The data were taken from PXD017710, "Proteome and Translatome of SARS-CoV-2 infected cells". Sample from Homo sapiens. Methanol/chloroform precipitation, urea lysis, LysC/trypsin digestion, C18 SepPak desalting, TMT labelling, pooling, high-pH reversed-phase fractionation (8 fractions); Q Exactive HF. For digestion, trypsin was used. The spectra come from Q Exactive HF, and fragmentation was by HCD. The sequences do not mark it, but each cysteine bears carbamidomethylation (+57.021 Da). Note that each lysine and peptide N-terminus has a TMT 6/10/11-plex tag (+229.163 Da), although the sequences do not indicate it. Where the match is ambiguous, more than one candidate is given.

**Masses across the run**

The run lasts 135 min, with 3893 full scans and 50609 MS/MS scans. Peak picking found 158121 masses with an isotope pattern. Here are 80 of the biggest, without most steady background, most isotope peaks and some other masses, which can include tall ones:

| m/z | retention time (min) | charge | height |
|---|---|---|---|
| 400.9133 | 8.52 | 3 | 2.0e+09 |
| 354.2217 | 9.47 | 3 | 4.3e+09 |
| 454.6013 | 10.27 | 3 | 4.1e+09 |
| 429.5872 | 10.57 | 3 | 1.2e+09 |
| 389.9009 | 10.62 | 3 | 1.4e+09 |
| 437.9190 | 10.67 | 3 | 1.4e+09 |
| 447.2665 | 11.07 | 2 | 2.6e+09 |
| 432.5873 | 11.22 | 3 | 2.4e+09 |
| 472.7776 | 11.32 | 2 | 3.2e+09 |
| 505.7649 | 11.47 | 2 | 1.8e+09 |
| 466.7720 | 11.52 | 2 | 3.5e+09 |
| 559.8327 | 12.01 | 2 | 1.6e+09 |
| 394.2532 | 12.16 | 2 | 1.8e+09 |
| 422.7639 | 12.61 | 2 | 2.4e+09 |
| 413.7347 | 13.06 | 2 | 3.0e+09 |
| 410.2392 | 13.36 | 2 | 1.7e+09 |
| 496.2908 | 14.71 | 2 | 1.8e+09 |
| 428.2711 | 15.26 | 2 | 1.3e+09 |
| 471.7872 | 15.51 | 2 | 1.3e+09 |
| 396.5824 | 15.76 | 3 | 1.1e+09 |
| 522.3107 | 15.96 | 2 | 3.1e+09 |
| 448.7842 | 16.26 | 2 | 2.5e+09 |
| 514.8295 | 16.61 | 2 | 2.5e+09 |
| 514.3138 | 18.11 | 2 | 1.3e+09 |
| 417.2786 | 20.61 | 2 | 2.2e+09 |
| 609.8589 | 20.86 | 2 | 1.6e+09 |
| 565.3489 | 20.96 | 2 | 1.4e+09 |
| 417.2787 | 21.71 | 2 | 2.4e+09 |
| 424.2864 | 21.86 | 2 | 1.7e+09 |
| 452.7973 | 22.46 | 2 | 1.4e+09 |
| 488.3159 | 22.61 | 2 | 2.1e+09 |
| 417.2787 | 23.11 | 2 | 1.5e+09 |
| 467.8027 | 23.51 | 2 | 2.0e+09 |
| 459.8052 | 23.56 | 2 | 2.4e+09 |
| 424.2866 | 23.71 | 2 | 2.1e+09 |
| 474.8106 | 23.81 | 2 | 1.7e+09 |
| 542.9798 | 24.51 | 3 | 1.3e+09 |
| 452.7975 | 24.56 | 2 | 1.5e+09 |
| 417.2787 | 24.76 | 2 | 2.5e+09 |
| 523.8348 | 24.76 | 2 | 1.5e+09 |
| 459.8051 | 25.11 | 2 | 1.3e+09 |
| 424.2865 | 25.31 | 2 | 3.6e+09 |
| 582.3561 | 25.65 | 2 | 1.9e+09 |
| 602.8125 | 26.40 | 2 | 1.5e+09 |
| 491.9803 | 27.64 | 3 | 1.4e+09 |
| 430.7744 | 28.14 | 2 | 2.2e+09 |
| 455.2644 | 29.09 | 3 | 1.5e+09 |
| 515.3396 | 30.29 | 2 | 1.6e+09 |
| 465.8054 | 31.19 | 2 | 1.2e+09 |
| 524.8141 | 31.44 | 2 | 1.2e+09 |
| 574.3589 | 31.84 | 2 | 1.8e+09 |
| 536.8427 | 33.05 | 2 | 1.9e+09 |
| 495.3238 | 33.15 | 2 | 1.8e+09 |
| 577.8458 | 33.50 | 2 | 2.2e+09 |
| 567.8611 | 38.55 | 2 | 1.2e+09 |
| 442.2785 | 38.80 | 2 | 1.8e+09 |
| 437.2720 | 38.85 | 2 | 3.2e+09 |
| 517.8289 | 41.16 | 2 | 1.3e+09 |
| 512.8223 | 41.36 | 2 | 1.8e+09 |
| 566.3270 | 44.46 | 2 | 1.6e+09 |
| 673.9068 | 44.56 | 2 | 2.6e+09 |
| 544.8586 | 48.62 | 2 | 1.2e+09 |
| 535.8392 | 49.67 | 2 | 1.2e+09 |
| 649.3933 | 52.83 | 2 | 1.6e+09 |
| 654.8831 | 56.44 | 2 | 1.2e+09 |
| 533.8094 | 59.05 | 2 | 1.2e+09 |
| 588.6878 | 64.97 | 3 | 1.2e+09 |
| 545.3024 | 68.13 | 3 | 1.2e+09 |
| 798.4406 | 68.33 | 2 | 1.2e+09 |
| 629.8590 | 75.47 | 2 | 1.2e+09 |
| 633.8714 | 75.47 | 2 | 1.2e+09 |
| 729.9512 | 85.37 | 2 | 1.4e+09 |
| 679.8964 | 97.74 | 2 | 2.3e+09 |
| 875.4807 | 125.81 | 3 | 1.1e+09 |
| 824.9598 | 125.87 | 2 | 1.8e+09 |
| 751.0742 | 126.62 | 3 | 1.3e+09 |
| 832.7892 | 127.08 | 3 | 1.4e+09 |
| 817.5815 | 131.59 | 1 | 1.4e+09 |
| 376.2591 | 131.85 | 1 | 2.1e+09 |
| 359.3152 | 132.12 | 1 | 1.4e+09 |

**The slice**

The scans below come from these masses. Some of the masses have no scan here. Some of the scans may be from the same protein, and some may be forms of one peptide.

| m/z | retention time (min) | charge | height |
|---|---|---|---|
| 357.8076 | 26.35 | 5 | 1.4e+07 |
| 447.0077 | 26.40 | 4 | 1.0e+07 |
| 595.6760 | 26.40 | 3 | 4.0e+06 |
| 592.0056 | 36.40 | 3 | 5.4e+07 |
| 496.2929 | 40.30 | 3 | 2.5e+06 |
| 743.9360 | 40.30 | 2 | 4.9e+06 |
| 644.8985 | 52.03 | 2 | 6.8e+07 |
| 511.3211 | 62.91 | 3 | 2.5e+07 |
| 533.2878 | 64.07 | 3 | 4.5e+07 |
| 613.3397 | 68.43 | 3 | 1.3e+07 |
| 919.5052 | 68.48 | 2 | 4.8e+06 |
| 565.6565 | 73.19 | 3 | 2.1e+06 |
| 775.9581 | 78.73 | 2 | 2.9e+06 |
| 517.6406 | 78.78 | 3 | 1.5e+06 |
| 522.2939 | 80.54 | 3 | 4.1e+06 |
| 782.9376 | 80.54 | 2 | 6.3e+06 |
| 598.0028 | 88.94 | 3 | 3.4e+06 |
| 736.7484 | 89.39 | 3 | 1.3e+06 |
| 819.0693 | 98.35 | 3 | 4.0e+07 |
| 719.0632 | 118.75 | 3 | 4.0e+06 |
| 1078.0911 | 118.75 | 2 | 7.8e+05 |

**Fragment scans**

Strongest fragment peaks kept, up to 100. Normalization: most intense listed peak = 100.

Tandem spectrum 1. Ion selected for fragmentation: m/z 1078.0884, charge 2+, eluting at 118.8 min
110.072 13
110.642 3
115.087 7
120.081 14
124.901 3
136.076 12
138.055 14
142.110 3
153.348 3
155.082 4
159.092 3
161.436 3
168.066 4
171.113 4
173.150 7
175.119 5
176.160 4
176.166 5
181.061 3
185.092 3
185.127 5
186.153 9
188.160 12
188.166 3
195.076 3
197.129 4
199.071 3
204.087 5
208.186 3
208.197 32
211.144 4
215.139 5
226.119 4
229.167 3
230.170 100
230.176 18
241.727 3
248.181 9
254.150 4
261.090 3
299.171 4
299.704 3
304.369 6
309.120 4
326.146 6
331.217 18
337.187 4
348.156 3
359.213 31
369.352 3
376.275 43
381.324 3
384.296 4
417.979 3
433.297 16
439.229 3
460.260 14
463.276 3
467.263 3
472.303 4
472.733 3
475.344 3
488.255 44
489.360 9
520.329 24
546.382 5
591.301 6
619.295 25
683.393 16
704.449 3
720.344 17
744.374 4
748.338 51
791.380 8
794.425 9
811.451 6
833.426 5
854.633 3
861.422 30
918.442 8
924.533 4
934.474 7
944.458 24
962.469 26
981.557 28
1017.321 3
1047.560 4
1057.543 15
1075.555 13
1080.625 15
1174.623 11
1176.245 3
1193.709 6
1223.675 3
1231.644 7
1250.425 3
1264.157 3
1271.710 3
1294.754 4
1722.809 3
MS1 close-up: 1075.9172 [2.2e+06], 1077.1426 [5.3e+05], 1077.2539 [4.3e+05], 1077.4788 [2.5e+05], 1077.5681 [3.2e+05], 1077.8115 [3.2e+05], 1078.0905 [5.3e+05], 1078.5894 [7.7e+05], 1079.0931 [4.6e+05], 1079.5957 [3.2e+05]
Interpreted peaks: 376.28 = y1+, 433.30 = y2+, 520.33 = y3+, 683.39 = y4+, 811.45 = y5+, 924.53 = y6+, 981.56 = y7+, 1080.63 = y8+, 1193.71 = y9+, 1294.75 = y10+, 359.21 = b1+, 488.26 = b2+, 619.30 = b3+, 748.34 = b4+, 861.42 = b5+, 962.47 = b6+, 1075.56 = b7+, 1174.62 = b8+, 1231.64 = b9+, 794.43 = y5-NH3+, 944.46 = b6-H2O+, 1057.54 = b7-H2O+, 331.22 = a1+, 460.26 = a2+, 591.30 = a3+, 720.34 = a4+, 833.43 = a5+, 934.47 = a6+, 1047.56 = a7+, 171.11 = internal-GL, 197.13 = internal-LT-H2O, 215.14 = internal-LT, 261.09 = internal-EM, 299.17 = internal-GLQ, 136.08 = Y immonium, 230.17 = tag ion
Best candidate: EEMELTLVGLQYSGK
Probability: 0.99
From: ADP-ribosylation factor-like protein 8B (ARL8B, Q9NVJ2) (or a close relative)

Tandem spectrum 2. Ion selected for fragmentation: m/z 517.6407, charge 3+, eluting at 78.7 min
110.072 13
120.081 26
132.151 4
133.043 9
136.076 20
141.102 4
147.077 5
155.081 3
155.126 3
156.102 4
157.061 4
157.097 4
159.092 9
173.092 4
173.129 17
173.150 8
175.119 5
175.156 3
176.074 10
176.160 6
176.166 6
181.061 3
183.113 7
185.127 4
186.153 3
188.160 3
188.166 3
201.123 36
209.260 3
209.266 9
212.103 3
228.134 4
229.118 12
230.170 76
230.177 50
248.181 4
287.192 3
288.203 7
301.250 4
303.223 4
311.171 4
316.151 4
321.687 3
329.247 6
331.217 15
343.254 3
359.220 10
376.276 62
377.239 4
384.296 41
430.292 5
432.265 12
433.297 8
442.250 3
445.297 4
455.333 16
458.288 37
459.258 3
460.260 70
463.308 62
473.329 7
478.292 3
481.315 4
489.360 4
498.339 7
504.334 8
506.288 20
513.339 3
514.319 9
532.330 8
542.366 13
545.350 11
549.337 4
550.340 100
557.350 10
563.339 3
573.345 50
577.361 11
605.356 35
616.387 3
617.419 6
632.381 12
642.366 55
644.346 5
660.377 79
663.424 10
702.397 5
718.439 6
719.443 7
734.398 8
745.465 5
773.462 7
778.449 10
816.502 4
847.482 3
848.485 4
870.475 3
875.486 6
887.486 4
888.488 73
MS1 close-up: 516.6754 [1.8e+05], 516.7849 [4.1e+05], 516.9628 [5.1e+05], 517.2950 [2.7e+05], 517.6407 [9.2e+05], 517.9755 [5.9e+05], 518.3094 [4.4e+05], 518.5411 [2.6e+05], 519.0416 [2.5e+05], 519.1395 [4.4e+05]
Interpreted peaks: 376.28 = y1+, 463.31 = y2+, 550.34 = y3+, 663.42 = y4+, 778.45 = y5+, 331.22 = b1+, 460.26 = b2+, 573.35 = b3+, 660.38 = b4+, 773.46 = b5+, 888.49 = b6+, 445.30 = y2-H2O+, 532.33 = y3-H2O+, 442.25 = b2-H2O+, 642.37 = b4-H2O+, 870.48 = b6-H2O+, 303.22 = a1+, 432.27 = a2+, 545.35 = a3+, 632.38 = a4+, 745.47 = a5+, 173.13 = internal-LS-CO, 183.11 = internal-LS-H2O, 201.12 = internal-LS, 229.12 = internal-ID, 316.15 = internal-SID, 230.17 = tag ion
Best candidate: TELSIDISSK
Probability: 0.99
From: Septin-9 (SEPTIN9, Q9UHD8)

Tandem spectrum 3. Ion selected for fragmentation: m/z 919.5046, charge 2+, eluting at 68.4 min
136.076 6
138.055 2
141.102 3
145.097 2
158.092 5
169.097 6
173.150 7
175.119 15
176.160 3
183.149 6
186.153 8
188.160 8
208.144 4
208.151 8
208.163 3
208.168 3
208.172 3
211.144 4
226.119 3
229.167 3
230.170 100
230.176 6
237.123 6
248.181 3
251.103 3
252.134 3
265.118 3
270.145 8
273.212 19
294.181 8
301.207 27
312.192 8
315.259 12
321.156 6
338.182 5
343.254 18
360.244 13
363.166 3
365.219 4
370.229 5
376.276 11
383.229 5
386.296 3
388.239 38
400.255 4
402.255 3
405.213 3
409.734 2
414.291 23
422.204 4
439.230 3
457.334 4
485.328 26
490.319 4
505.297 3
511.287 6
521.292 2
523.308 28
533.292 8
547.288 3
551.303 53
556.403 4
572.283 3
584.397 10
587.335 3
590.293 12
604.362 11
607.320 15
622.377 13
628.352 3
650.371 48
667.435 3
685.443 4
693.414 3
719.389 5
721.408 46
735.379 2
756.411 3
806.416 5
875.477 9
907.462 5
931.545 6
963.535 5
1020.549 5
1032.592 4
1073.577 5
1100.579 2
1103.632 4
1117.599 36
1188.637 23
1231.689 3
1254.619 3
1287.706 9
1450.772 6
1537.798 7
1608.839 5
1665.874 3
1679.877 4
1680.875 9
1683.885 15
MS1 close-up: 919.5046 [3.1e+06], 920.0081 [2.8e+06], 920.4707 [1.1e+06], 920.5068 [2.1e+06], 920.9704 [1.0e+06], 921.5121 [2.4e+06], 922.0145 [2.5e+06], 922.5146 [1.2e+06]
Interpreted peaks: 175.12 = y1+, 338.18 = y2+, 439.23 = y3+, 607.32 = y5+, 735.38 = y6+, 806.42 = y7+, 907.46 = y8+, 1020.55 = y9+, 1117.60 = y10+, 1188.64 = y11+, 1287.71 = y12+, 1450.77 = y13+, 1537.80 = y14+, 301.21 = b1+, 388.24 = b2+, 551.30 = b3+, 650.37 = b4+, 721.41 = b5+, 931.55 = b7+, 1032.59 = b8+, 1103.63 = b9+, 1231.69 = b10+, 158.09 = y1-NH3+, 321.16 = y2-NH3+, 422.20 = y3-NH3+, 590.29 = y5-NH3+, 1100.58 = y10-NH3+, 370.23 = b2-H2O+, 533.29 = b3-H2O+, 273.21 = a1+, 360.24 = a2+, 523.31 = a3+, 622.38 = a4+, 693.41 = a5+, 141.10 = internal-AP-CO, 169.10 = internal-AP, 183.15 = internal-PL-CO, 211.14 = internal-PL, 226.12 = internal-QP, 237.12 = internal-TY-CO, 251.10 = internal-SY, 252.13 = internal-PAT-H2O, 265.12 = internal-TY, 270.15 = internal-PAT, 294.18 = internal-PLT-H2O, 312.19 = internal-PLT, 383.23 = internal-APLT, 511.29 = internal-PLTAQ, 136.08 = Y immonium, 230.17 = tag ion
Best candidate: ASYVAPLTAQPATYR
Probability: 0.99
From: RNA-binding protein 14 (RBM14, Q96PK6)

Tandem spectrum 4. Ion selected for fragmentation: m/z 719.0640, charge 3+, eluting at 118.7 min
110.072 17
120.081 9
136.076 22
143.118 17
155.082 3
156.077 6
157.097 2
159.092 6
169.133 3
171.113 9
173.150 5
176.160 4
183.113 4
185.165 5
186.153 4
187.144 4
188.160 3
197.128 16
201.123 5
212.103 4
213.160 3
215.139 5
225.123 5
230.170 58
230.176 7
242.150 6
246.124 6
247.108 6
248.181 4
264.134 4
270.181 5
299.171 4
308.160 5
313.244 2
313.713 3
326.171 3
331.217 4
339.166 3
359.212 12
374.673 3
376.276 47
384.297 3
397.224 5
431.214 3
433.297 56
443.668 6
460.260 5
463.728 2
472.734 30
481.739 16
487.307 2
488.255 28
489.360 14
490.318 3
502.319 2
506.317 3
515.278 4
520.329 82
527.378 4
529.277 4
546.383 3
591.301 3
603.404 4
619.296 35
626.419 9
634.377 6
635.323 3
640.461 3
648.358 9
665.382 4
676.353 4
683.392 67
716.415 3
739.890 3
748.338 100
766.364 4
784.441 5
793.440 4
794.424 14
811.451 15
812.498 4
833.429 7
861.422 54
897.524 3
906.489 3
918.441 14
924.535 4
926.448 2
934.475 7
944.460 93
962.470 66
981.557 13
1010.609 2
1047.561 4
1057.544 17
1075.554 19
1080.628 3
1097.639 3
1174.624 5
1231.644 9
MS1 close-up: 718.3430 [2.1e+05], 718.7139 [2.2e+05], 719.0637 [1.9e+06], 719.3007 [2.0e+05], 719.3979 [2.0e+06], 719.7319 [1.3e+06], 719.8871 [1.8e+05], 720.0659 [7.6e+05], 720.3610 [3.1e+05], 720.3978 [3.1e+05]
Same neutral mass as scan 1, in a different charge state and at about the same time. Shared peaks include that scan's y1+, y2+, y3+, y4+, y5+, y6+, y7+ and y8+.
Interpreted peaks: 376.28 = y1+, 433.30 = y2+, 520.33 = y3+, 683.39 = y4+, 811.45 = y5+, 924.54 = y6+, 981.56 = y7+, 1080.63 = y8+, 359.21 = b1+, 488.26 = b2+, 619.30 = b3+, 748.34 = b4+, 861.42 = b5+, 962.47 = b6+, 1075.55 = b7+, 1174.62 = b8+, 1231.64 = b9+, 502.32 = y3-H2O+, 665.38 = y4-H2O+, 793.44 = y5-H2O+, 794.42 = y5-NH3+, 397.22 = y5-H2O++, 944.46 = b6-H2O+, 1057.54 = b7-H2O+, 331.22 = a1+, 460.26 = a2+, 591.30 = a3+, 833.43 = a5+, 934.48 = a6+, 1047.56 = a7+, 143.12 = internal-GL-CO, 157.10 = internal-VG, 171.11 = internal-GL, 185.17 = internal-LV-CO, 187.14 = internal-LT-CO, 197.13 = internal-LT-H2O, 213.16 = internal-LV, 215.14 = internal-LT, 242.15 = internal-LQ, 270.18 = internal-LVG, 299.17 = internal-GLQ, 136.08 = Y immonium, 230.17 = tag ion
Best candidate: EEMELTLVGLQYSGK
Probability: 0.99
From: ADP-ribosylation factor-like protein 8B (ARL8B, Q9NVJ2) (or a close relative)

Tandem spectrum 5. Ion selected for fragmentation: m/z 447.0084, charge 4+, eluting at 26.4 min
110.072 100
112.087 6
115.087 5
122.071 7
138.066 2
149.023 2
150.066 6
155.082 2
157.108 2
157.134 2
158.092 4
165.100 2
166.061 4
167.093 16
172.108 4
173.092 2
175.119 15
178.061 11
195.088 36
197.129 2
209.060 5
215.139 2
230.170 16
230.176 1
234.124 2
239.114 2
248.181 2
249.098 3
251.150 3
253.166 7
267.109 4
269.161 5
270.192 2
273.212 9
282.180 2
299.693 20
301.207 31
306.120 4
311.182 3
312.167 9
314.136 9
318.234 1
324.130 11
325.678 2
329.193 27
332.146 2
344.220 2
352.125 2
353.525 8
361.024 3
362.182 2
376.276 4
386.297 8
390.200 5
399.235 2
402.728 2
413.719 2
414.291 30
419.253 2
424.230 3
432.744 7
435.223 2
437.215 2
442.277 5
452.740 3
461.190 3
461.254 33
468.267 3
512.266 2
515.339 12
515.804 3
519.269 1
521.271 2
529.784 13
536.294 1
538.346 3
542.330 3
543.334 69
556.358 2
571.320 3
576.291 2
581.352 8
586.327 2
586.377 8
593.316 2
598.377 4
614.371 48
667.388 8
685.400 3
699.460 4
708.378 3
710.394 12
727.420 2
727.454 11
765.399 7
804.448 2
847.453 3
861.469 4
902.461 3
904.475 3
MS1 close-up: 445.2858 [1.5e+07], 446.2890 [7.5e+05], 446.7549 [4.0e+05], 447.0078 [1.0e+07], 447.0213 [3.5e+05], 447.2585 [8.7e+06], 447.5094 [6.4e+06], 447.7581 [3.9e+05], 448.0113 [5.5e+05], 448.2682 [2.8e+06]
Interpreted peaks: 175.12 = y1+, 329.19 = y3+, 165.10 = y3++, 598.38 = y5+, 299.69 = y5++, 727.42 = y6+, 432.74 = y7++, 461.25 = y8++, 529.78 = y9++, 353.53 = y9+++, 586.33 = y10++, 301.21 = b1+, 414.29 = b2+, 543.33 = b3+, 614.37 = b4+, 727.45 = b5+, 157.11 = y1-H2O+, 158.09 = y1-NH3+, 311.18 = y3-H2O+, 312.17 = y3-NH3+, 468.27 = y4-NH3+, 581.35 = y5-NH3+, 710.39 = y6-NH3+, 847.45 = y7-NH3+, 424.23 = y7-NH3++, 904.48 = y8-NH3+, 452.74 = y8-NH3++, 521.27 = y9-NH3++, 273.21 = a1+, 386.30 = a2+, 515.34 = a3+, 586.38 = a4+, 699.46 = a5+, 155.08 = internal-PG, 167.09 = internal-HG-CO, 195.09 = internal-HG, 239.11 = internal-HE-CO, 249.10 = internal-HE-H2O, 251.15 = internal-LH, 267.11 = internal-HE, 270.19 = internal-LR, 306.12 = internal-GHE-H2O, 324.13 = internal-GHE, 332.15 = internal-HGH, 399.24 = internal-ELR, 437.22 = internal-GHEL, 461.19 = internal-HGHE, 536.29 = internal-HELR, 110.07 = H immonium, 112.09 = R-NH3 immonium, 230.17 = tag ion
Best candidate: AIEALHGHELRPGR
Probability: 0.99
From: RNA-binding protein 14 (RBM14, Q96PK6)

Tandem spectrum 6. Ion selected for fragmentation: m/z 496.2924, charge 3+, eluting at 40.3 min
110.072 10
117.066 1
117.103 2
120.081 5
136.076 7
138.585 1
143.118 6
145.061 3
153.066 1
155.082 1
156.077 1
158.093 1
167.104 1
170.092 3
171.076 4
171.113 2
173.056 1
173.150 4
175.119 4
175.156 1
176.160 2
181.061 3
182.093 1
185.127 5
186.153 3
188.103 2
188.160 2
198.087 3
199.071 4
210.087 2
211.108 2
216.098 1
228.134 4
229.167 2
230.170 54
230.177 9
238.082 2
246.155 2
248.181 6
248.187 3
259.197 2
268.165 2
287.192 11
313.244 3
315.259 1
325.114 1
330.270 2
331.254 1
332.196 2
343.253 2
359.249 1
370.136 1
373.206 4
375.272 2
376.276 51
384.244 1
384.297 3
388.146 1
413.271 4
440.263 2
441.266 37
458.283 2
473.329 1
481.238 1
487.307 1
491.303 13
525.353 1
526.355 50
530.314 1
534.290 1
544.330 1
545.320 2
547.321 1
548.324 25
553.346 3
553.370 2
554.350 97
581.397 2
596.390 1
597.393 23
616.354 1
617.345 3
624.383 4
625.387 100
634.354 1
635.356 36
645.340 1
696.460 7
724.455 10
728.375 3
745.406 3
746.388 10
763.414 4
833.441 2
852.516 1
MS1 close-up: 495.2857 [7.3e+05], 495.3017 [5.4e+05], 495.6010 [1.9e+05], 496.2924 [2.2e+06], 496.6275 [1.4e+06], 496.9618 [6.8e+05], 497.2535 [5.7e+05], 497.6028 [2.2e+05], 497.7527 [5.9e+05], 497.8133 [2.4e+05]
Interpreted peaks: 376.28 = y1+, 491.30 = y2+, 246.16 = y2++, 548.32 = y3+, 635.36 = y4+, 763.41 = y5+, 287.19 = b1+, 384.24 = b2+, 441.27 = b3+, 554.35 = b4+, 625.39 = b5+, 724.46 = b6+, 852.52 = b7+, 359.25 = y1-NH3+, 530.31 = y3-H2O+, 617.35 = y4-H2O+, 745.41 = y5-H2O+, 746.39 = y5-NH3+, 373.21 = y5-H2O++, 259.20 = a1+, 413.27 = a3+, 526.36 = a4+, 597.39 = a5+, 696.46 = a6+, 117.07 = internal-SG-CO, 143.12 = internal-GL-CO, 145.06 = internal-SG, 155.08 = internal-PG, 171.11 = internal-GL, 173.06 = internal-GD, 185.13 = internal-LA, 188.10 = internal-QS-CO, 198.09 = internal-QS-H2O, 216.10 = internal-QS, 228.13 = internal-VQ, 268.17 = internal-PGL, 388.15 = internal-QSGD, 230.17 = tag ion
Best candidate: GPGLAVQSGDK
Probability: 0.99
From: RNA-binding protein 14 (RBM14, Q96PK6)

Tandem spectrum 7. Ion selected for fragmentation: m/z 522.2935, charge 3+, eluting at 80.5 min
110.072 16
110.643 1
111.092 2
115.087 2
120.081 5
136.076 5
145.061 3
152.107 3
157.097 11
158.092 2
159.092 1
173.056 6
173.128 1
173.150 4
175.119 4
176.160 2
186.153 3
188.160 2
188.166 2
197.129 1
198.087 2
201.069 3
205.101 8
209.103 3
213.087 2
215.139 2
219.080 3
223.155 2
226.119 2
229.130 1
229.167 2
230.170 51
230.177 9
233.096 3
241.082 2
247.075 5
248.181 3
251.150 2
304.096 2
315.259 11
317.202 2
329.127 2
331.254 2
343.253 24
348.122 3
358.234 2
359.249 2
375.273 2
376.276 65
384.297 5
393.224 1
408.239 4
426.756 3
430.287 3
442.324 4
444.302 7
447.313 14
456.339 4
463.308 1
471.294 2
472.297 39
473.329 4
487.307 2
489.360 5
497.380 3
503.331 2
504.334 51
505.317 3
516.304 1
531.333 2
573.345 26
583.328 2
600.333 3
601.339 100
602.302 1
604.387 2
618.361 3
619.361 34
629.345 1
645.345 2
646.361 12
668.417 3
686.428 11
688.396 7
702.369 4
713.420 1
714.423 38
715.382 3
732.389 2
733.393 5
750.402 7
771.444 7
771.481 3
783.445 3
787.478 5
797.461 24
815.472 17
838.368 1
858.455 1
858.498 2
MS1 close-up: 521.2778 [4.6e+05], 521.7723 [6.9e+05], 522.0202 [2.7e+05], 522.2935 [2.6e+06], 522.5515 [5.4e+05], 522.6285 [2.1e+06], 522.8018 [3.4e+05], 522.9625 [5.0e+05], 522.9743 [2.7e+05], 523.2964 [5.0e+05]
Interpreted peaks: 376.28 = y1+, 447.31 = y2+, 504.33 = y3+, 619.36 = y4+, 750.40 = y5+, 343.25 = b1+, 472.30 = b2+, 601.34 = b3+, 714.42 = b4+, 815.47 = b5+, 359.25 = y1-NH3+, 430.29 = y2-NH3+, 487.31 = y3-NH3+, 732.39 = y5-H2O+, 583.33 = b3-H2O+, 797.46 = b5-H2O+, 315.26 = a1+, 444.30 = a2+, 573.35 = a3+, 686.43 = a4+, 787.48 = a5+, 145.06 = internal-DG-CO, 173.06 = internal-DG, 197.13 = internal-LT-H2O, 205.10 = internal-TM-CO, 215.14 = internal-LT, 219.08 = internal-MD-CO, 233.10 = internal-TM, 247.08 = internal-MD, 304.10 = internal-MDG, 348.12 = internal-TMD, 230.17 = tag ion
Best candidate: LEELTMDGAK
Probability: 0.99
From: Nucleolar protein 56 (NOP56, O00567)

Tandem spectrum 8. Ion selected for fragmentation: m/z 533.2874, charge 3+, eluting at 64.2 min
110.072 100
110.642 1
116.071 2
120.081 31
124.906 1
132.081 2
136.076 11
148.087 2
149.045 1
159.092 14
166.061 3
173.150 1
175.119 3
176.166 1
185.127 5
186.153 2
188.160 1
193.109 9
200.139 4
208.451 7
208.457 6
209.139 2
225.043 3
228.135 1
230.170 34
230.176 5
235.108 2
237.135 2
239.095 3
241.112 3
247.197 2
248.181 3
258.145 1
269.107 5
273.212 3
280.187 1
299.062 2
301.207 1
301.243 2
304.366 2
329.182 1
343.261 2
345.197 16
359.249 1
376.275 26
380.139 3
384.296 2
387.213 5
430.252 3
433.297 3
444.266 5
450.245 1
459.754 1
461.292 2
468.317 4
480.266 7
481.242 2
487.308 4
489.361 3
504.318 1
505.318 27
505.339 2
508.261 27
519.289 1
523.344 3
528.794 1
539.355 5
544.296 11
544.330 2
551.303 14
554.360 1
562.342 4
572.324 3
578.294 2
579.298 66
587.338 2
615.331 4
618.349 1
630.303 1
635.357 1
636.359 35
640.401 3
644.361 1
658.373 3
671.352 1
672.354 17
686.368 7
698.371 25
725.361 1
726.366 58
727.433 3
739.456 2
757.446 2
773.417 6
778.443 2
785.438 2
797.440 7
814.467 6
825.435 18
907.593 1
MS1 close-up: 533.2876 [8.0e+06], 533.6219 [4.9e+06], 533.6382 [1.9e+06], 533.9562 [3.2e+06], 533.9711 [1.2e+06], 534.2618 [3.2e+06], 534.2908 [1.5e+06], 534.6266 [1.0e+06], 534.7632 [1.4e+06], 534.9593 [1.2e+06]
Interpreted peaks: 376.28 = y1+, 505.32 = y2+, 636.36 = y3+, 773.42 = y4+, 387.21 = y4++, 345.20 = b1+, 508.26 = b2+, 579.30 = b3+, 726.37 = b4+, 825.44 = b5+, 359.25 = y1-NH3+, 487.31 = y2-H2O+, 618.35 = y3-H2O+, 480.27 = a2+, 551.30 = a3+, 698.37 = a4+, 797.44 = a5+, 209.14 = internal-VH-CO, 235.11 = internal-YA, 237.14 = internal-VH, 241.11 = internal-HM-CO, 269.11 = internal-HM, 481.24 = internal-YAFV, 110.07 = H immonium, 120.08 = F immonium, 136.08 = Y immonium, 230.17 = tag ion
Best candidate: DYAFVHMEK
Probability: 0.99
From: RNA-binding protein 14 (RBM14, Q96PK6)

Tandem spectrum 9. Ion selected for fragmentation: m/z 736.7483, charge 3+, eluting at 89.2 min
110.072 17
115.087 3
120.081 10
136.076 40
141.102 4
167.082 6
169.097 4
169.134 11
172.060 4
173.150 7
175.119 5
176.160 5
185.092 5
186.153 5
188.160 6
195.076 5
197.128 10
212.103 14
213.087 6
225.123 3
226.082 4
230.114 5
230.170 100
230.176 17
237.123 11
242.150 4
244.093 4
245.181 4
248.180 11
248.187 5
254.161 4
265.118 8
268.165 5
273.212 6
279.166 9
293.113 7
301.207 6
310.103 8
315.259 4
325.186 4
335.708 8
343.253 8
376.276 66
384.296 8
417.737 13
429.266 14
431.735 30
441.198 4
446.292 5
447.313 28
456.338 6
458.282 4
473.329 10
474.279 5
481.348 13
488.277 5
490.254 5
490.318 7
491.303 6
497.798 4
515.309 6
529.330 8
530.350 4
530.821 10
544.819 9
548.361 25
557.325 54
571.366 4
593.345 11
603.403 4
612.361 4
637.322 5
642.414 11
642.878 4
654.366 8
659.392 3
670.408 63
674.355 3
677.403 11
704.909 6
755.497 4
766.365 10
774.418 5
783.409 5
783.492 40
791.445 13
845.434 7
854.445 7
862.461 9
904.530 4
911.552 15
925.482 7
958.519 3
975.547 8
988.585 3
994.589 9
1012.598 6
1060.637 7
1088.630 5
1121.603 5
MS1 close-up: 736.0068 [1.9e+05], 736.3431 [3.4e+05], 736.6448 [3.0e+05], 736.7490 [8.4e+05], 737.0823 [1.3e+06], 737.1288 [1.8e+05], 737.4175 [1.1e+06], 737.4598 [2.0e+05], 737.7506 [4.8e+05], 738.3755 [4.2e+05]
Interpreted peaks: 376.28 = y1+, 447.31 = y2+, 548.36 = y3+, 677.40 = y4+, 791.45 = y5+, 904.53 = y6+, 301.21 = b1+, 429.27 = b2+, 557.33 = b3+, 670.41 = b4+, 783.49 = b5+, 911.55 = b6+, 1012.60 = b7+, 530.35 = y3-H2O+, 659.39 = y4-H2O+, 774.42 = y5-NH3+, 994.59 = b7-H2O+, 273.21 = a1+, 529.33 = a3+, 642.41 = a4+, 755.50 = a5+, 136.08 = Y immonium, 230.17 = tag ion
Best candidate: AQQLIQTYELNETAK
Probability: 0.99
From: 1-phosphatidylinositol 4,5-bisphosphate phosphodiesterase delta-3 (PLCD3, Q8N3E9)

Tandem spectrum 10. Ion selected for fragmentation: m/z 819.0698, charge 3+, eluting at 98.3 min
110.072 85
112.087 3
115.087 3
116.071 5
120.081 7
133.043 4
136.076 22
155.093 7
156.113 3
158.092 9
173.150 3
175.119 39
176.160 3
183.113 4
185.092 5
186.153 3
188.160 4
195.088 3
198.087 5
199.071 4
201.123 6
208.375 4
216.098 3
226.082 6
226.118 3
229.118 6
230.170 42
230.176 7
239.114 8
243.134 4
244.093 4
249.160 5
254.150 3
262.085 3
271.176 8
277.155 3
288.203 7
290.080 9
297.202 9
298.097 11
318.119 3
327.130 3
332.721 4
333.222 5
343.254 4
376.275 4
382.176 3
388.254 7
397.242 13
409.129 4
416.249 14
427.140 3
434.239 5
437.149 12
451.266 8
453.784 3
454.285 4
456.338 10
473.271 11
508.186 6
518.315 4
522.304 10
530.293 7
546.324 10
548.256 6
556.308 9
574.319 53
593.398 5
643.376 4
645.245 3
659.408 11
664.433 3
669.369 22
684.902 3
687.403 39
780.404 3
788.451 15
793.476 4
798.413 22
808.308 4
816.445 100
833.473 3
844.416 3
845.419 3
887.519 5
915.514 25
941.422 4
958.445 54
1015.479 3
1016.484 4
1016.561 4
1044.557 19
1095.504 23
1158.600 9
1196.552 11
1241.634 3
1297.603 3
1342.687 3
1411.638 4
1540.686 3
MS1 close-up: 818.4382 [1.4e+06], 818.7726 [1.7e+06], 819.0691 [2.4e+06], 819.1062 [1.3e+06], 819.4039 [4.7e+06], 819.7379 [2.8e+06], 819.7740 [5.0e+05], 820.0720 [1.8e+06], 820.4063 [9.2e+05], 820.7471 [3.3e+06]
Interpreted peaks: 175.12 = y1+, 288.20 = y2+, 451.27 = y3+, 522.30 = y4+, 669.37 = y5+, 798.41 = y6+, 958.45 = y7+, 1095.50 = y8+, 548.26 = y8++, 1196.55 = y9+, 1297.60 = y10+, 1411.64 = y11+, 1540.69 = y12+, 416.25 = b1+, 473.27 = b2+, 574.32 = b3+, 687.40 = b4+, 816.45 = b5+, 915.51 = b6+, 1044.56 = b7+, 1158.60 = b8+, 158.09 = y1-NH3+, 271.18 = y2-NH3+, 434.24 = y3-NH3+, 780.40 = y6-H2O+, 941.42 = y7-NH3+, 556.31 = b3-H2O+, 1241.63 = b9-H2O+, 1342.69 = b10-H2O+, 388.25 = a1+, 546.32 = a3+, 659.41 = a4+, 788.45 = a5+, 887.52 = a6+, 1016.56 = a7+, 198.09 = internal-NT-H2O, 201.12 = internal-EV-CO, 216.10 = internal-NT, 226.08 = internal-EN-H2O, 229.12 = internal-EV, 239.11 = internal-TH, 243.13 = internal-IE, 244.09 = internal-EN, 249.16 = internal-YL-CO, 262.09 = internal-CE-CO, 277.16 = internal-YL, 290.08 = internal-CE, 298.10 = internal-HC, 382.18 = internal-FAY, 409.13 = internal-HCE-H2O, 427.14 = internal-HCE, 437.15 = internal-CEF, 508.19 = internal-CEFA, 110.07 = H immonium, 112.09 = R-NH3 immonium, 120.08 = F immonium, 133.04 = C(cam) immonium, 136.08 = Y immonium, 230.17 = tag ion
Best candidate: WGTIEVENTTHCEFAYLR
Probability: 0.99
From: Septin-9 (SEPTIN9, Q9UHD8)

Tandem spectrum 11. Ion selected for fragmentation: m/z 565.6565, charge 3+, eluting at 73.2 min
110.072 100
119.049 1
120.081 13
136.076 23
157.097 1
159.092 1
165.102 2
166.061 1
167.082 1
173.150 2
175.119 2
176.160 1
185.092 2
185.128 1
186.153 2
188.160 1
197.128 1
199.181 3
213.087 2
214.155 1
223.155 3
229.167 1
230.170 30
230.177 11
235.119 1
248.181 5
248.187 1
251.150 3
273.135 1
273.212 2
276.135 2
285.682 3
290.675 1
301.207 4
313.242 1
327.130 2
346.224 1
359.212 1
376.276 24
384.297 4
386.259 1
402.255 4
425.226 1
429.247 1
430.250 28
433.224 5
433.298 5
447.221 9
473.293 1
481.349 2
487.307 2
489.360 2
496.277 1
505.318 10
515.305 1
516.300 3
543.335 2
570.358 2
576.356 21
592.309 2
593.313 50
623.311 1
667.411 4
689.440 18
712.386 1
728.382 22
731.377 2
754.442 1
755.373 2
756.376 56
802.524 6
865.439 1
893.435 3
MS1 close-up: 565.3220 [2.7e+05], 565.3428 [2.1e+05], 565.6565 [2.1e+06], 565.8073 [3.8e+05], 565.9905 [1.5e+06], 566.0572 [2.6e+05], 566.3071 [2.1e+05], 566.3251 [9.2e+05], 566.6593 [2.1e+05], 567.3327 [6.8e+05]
Interpreted peaks: 376.28 = y1+, 505.32 = y2+, 576.36 = y3+, 689.44 = y4+, 802.52 = y5+, 301.21 = b1+, 430.25 = b2+, 593.31 = b3+, 756.38 = b4+, 893.44 = b5+, 447.22 = b5++, 487.31 = y2-H2O+, 273.21 = a1+, 402.26 = a2+, 728.38 = a4+, 865.44 = a5+, 185.13 = internal-LA, 223.16 = internal-HL-CO, 251.15 = internal-HL, 110.07 = H immonium, 136.08 = Y immonium, 230.17 = tag ion
Best candidate: AEYYHLLAEK
Probability: 0.99
From: Histone acetyltransferase p300 (EP300, Q09472)

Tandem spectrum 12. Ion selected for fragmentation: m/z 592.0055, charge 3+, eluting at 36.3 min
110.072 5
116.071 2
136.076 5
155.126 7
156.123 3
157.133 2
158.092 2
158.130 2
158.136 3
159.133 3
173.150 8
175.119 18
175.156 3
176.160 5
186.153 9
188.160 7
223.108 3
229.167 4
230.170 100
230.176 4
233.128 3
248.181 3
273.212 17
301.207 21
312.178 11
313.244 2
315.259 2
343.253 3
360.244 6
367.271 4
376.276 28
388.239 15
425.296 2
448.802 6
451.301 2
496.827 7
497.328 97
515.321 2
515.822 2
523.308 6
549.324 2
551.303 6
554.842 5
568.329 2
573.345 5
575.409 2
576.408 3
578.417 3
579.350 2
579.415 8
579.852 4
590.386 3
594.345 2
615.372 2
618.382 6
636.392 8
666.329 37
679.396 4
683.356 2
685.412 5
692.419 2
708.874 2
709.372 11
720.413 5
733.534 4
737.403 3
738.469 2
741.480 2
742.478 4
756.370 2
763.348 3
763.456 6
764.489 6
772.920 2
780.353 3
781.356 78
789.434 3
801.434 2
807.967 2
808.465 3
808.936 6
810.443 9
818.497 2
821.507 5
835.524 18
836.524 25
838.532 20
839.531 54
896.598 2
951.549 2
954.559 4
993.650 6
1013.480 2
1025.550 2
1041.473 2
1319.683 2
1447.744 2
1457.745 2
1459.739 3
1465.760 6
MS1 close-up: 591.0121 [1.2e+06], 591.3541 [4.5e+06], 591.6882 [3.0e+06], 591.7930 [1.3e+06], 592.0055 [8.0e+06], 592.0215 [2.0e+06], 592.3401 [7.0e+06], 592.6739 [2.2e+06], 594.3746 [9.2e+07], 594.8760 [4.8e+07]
Interpreted peaks: 376.28 = y1+, 733.53 = y2+, 367.27 = y2++, 896.60 = y3+, 448.80 = y3++, 993.65 = y4+, 497.33 = y4++, 554.84 = y5++, 737.40 = y8++, 301.21 = b1+, 388.24 = b2+, 551.30 = b3+, 666.33 = b4+, 781.36 = b5+, 1041.47 = b7+, 763.35 = b5-H2O+, 273.21 = a1+, 360.24 = a2+, 523.31 = a3+, 1013.48 = a7+, 618.38 = internal-PYK, 136.08 = Y immonium, 230.17 = tag ion
Best candidate: ASYDDPYKK
Probability: 0.99
From: RNA-binding protein 14 (RBM14, Q96PK6)

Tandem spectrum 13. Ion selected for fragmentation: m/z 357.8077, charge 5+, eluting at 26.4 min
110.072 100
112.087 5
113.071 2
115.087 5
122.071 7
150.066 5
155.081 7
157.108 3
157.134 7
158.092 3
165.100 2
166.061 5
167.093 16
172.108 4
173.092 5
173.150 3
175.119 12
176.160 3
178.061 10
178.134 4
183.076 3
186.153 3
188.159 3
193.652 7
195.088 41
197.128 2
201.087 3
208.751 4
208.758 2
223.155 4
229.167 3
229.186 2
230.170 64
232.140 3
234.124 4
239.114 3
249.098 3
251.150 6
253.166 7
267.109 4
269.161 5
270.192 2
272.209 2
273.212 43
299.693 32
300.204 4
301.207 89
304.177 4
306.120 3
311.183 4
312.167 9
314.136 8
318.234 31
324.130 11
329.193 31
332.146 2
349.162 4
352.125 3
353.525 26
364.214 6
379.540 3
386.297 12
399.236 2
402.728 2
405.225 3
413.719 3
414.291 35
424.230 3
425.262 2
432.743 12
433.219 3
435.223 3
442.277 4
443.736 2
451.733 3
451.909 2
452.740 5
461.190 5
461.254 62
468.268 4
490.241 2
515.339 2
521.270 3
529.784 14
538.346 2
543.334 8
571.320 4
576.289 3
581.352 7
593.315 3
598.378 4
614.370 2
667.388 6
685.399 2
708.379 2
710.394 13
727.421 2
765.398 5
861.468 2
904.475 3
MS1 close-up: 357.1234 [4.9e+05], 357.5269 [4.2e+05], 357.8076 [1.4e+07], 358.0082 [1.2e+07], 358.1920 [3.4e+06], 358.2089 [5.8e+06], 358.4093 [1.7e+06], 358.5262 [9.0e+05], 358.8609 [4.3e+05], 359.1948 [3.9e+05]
Same neutral mass as scan 5, at another charge and at about the same time. The peaks in common include scan 5's y3++, y5+, y5++, y6+, y7++, y8++, y9++ and y9+++.
Interpreted peaks: 175.12 = y1+, 232.14 = y2+, 329.19 = y3+, 165.10 = y3++, 598.38 = y5+, 299.69 = y5++, 727.42 = y6+, 364.21 = y6++, 432.74 = y7++, 461.25 = y8++, 529.78 = y9++, 353.53 = y9+++, 301.21 = b1+, 414.29 = b2+, 543.33 = b3+, 614.37 = b4+, 157.11 = y1-H2O+, 158.09 = y1-NH3+, 311.18 = y3-H2O+, 312.17 = y3-NH3+, 468.27 = y4-NH3+, 581.35 = y5-NH3+, 710.39 = y6-NH3+, 424.23 = y7-NH3++, 904.48 = y8-NH3+, 452.74 = y8-NH3++, 521.27 = y9-NH3++, 273.21 = a1+, 386.30 = a2+, 515.34 = a3+, 155.08 = internal-PG, 167.09 = internal-HG-CO, 173.09 = internal-EA-CO, 183.08 = internal-EA-H2O, 195.09 = internal-HG, 201.09 = internal-EA, 223.16 = internal-LH-CO, 239.11 = internal-HE-CO, 249.10 = internal-HE-H2O, 251.15 = internal-LH, 267.11 = internal-HE, 270.19 = internal-LR, 306.12 = internal-GHE-H2O, 324.13 = internal-GHE, 332.15 = internal-HGH, 399.24 = internal-ELR, 461.19 = internal-HGHE, 110.07 = H immonium, 112.09 = R-NH3 immonium, 230.17 = tag ion
Best candidate: AIEALHGHELRPGR
Probability: 0.99
From: RNA-binding protein 14 (RBM14, Q96PK6)

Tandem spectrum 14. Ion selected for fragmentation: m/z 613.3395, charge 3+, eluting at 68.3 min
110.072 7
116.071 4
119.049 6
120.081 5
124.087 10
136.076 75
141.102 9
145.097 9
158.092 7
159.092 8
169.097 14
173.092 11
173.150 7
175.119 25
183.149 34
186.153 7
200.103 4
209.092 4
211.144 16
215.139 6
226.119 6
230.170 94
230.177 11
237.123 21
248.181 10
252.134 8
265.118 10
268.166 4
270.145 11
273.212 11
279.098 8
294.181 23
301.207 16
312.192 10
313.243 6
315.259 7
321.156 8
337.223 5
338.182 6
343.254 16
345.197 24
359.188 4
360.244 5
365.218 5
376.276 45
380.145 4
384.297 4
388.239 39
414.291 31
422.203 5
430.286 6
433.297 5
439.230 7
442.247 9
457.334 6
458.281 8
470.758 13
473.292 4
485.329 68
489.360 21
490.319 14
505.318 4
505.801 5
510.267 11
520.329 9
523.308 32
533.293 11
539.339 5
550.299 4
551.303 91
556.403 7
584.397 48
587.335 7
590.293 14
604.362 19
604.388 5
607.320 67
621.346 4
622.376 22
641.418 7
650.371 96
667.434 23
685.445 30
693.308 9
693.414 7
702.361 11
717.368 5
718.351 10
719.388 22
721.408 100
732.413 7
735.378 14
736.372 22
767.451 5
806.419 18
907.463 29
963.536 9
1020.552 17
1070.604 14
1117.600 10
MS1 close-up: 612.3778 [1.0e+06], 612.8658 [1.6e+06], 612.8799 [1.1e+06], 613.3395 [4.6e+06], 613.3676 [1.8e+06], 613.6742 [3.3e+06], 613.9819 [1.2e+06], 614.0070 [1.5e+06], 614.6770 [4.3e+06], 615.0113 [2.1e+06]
The same neutral mass as scan 3, in a different charge state and at about the same time. Recurring here: scan 3's y2+, y3+, y5+, y6+, y7+, y8+, y9+ and y10+.
Interpreted peaks: 175.12 = y1+, 338.18 = y2+, 439.23 = y3+, 510.27 = y4+, 607.32 = y5+, 735.38 = y6+, 806.42 = y7+, 907.46 = y8+, 1020.55 = y9+, 1117.60 = y10+, 301.21 = b1+, 388.24 = b2+, 551.30 = b3+, 650.37 = b4+, 721.41 = b5+, 158.09 = y1-NH3+, 321.16 = y2-NH3+, 422.20 = y3-NH3+, 590.29 = y5-NH3+, 717.37 = y6-H2O+, 718.35 = y6-NH3+, 359.19 = y6-H2O++, 550.30 = y10-H2O++, 533.29 = b3-H2O+, 273.21 = a1+, 360.24 = a2+, 523.31 = a3+, 622.38 = a4+, 693.41 = a5+, 141.10 = internal-AP-CO, 145.10 = internal-TA-CO, 169.10 = internal-AP, 173.09 = internal-TA, 183.15 = internal-PL-CO, 200.10 = internal-AQ, 211.14 = internal-PL, 215.14 = internal-LT, 226.12 = internal-QP, 237.12 = internal-TY-CO, 252.13 = internal-PAT-H2O, 265.12 = internal-TY, 268.17 = internal-VAP, 270.15 = internal-PAT, 294.18 = internal-PLT-H2O, 312.19 = internal-PLT, 136.08 = Y immonium, 230.17 = tag ion
Best candidate: ASYVAPLTAQPATYR
Probability: 0.99
From: RNA-binding protein 14 (RBM14, Q96PK6)

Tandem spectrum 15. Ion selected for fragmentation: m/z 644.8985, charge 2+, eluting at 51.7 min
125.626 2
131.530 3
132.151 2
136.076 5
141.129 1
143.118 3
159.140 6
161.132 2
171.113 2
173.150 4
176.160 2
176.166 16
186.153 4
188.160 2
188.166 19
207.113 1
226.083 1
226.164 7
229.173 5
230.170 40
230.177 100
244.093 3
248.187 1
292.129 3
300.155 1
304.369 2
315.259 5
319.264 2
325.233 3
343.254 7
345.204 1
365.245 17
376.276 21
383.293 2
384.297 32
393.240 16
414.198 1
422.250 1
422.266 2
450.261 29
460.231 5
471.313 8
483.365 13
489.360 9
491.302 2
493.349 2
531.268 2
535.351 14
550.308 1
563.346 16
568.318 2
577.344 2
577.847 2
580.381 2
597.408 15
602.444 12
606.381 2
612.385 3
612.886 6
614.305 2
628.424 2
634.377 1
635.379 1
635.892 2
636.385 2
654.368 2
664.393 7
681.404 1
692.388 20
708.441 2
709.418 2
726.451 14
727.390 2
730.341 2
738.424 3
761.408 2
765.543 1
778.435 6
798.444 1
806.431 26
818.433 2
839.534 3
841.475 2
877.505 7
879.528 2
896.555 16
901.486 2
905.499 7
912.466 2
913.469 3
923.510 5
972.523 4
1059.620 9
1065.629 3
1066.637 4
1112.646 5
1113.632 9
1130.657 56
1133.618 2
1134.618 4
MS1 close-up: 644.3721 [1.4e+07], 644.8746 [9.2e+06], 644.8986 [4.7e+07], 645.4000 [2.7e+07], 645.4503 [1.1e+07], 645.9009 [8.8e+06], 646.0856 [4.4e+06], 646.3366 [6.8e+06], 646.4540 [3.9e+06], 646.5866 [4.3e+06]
Interpreted peaks: -
Best candidate: unassigned

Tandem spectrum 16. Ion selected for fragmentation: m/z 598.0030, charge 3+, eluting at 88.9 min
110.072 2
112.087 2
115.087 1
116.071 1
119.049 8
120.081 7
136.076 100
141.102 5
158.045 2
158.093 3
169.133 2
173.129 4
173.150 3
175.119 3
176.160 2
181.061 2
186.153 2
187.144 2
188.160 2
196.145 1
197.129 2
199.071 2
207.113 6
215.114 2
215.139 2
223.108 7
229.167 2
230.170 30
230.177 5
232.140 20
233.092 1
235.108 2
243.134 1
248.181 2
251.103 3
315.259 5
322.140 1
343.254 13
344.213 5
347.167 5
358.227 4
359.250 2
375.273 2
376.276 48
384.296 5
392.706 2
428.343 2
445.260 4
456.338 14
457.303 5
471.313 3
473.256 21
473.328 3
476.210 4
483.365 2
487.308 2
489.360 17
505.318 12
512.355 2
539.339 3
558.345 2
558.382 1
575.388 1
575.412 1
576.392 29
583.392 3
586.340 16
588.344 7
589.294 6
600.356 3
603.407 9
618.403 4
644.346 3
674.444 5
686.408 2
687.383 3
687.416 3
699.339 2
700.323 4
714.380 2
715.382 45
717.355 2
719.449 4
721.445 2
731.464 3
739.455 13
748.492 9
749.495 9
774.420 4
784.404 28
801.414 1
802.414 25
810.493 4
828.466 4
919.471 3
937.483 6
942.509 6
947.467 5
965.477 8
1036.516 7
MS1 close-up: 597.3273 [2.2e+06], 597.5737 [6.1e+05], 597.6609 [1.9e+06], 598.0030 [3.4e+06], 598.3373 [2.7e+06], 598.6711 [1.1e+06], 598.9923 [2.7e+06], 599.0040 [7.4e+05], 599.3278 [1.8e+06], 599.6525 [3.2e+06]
Interpreted peaks: 376.28 = y1+, 505.32 = y2+, 618.40 = y3+, 719.45 = y4+, 358.23 = b1+, 471.31 = b2+, 600.36 = b3+, 715.38 = b4+, 828.47 = b5+, 942.51 = b6+, 359.25 = y1-NH3+, 487.31 = y2-H2O+, 687.38 = a4+, 230.17 = tag ion
Best candidate: QIEDLNMTLEK
Probability: 0.99
From: Cytospin-A (SPECC1L, Q69YQ0)

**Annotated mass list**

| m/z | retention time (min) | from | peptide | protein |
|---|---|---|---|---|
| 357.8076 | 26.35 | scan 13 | AIEALHGHELRPGR | RBM14 |
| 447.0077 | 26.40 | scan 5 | AIEALHGHELRPGR | RBM14 |
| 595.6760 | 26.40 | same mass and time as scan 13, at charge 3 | AIEALHGHELRPGR | RBM14 |
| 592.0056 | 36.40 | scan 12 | ASYDDPYKK | RBM14 |
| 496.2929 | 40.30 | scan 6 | GPGLAVQSGDK | RBM14 |
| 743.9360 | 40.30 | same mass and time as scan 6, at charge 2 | GPGLAVQSGDK | RBM14 |
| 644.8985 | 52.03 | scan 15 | unknown | - |
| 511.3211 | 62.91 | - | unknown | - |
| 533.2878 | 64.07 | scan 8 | DYAFVHMEK | RBM14 |
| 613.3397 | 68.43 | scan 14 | ASYVAPLTAQPATYR | RBM14 |
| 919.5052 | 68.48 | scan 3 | ASYVAPLTAQPATYR | RBM14 |
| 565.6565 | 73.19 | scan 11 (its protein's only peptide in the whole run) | AEYYHLLAEK | EP300 (rests on one peptide) |
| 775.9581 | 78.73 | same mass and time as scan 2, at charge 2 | TELSIDISSK | SEPTIN9 |
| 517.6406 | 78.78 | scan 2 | TELSIDISSK | SEPTIN9 |
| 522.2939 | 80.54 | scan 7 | LEELTMDGAK | NOP56 |
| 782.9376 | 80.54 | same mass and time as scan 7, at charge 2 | LEELTMDGAK | NOP56 |
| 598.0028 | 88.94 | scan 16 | QIEDLNMTLEK | SPECC1L |
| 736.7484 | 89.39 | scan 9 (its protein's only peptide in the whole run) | AQQLIQTYELNETAK | PLCD3 (rests on one peptide) |
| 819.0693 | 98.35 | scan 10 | WGTIEVENTTHCEFAYLR | SEPTIN9 |
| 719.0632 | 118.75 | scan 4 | EEMELTLVGLQYSGK | ARL8B (or a close relative) |
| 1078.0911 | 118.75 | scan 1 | EEMELTLVGLQYSGK | ARL8B (or a close relative) |

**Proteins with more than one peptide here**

- Scans 2 and 10: 2 peptides of Septin-9 (SEPTIN9, Q9UHD8). These scans cover residues 108-117 and 520-537 of its 586 residues.
- Scans 3, 5, 6, 8, 12, 13 and 14: 5 peptides of RNA-binding protein 14 (RBM14, Q96PK6). These scans cover residues 51-64, 113-121, 154-164, 224-238 and 586-594 of its 669 residues.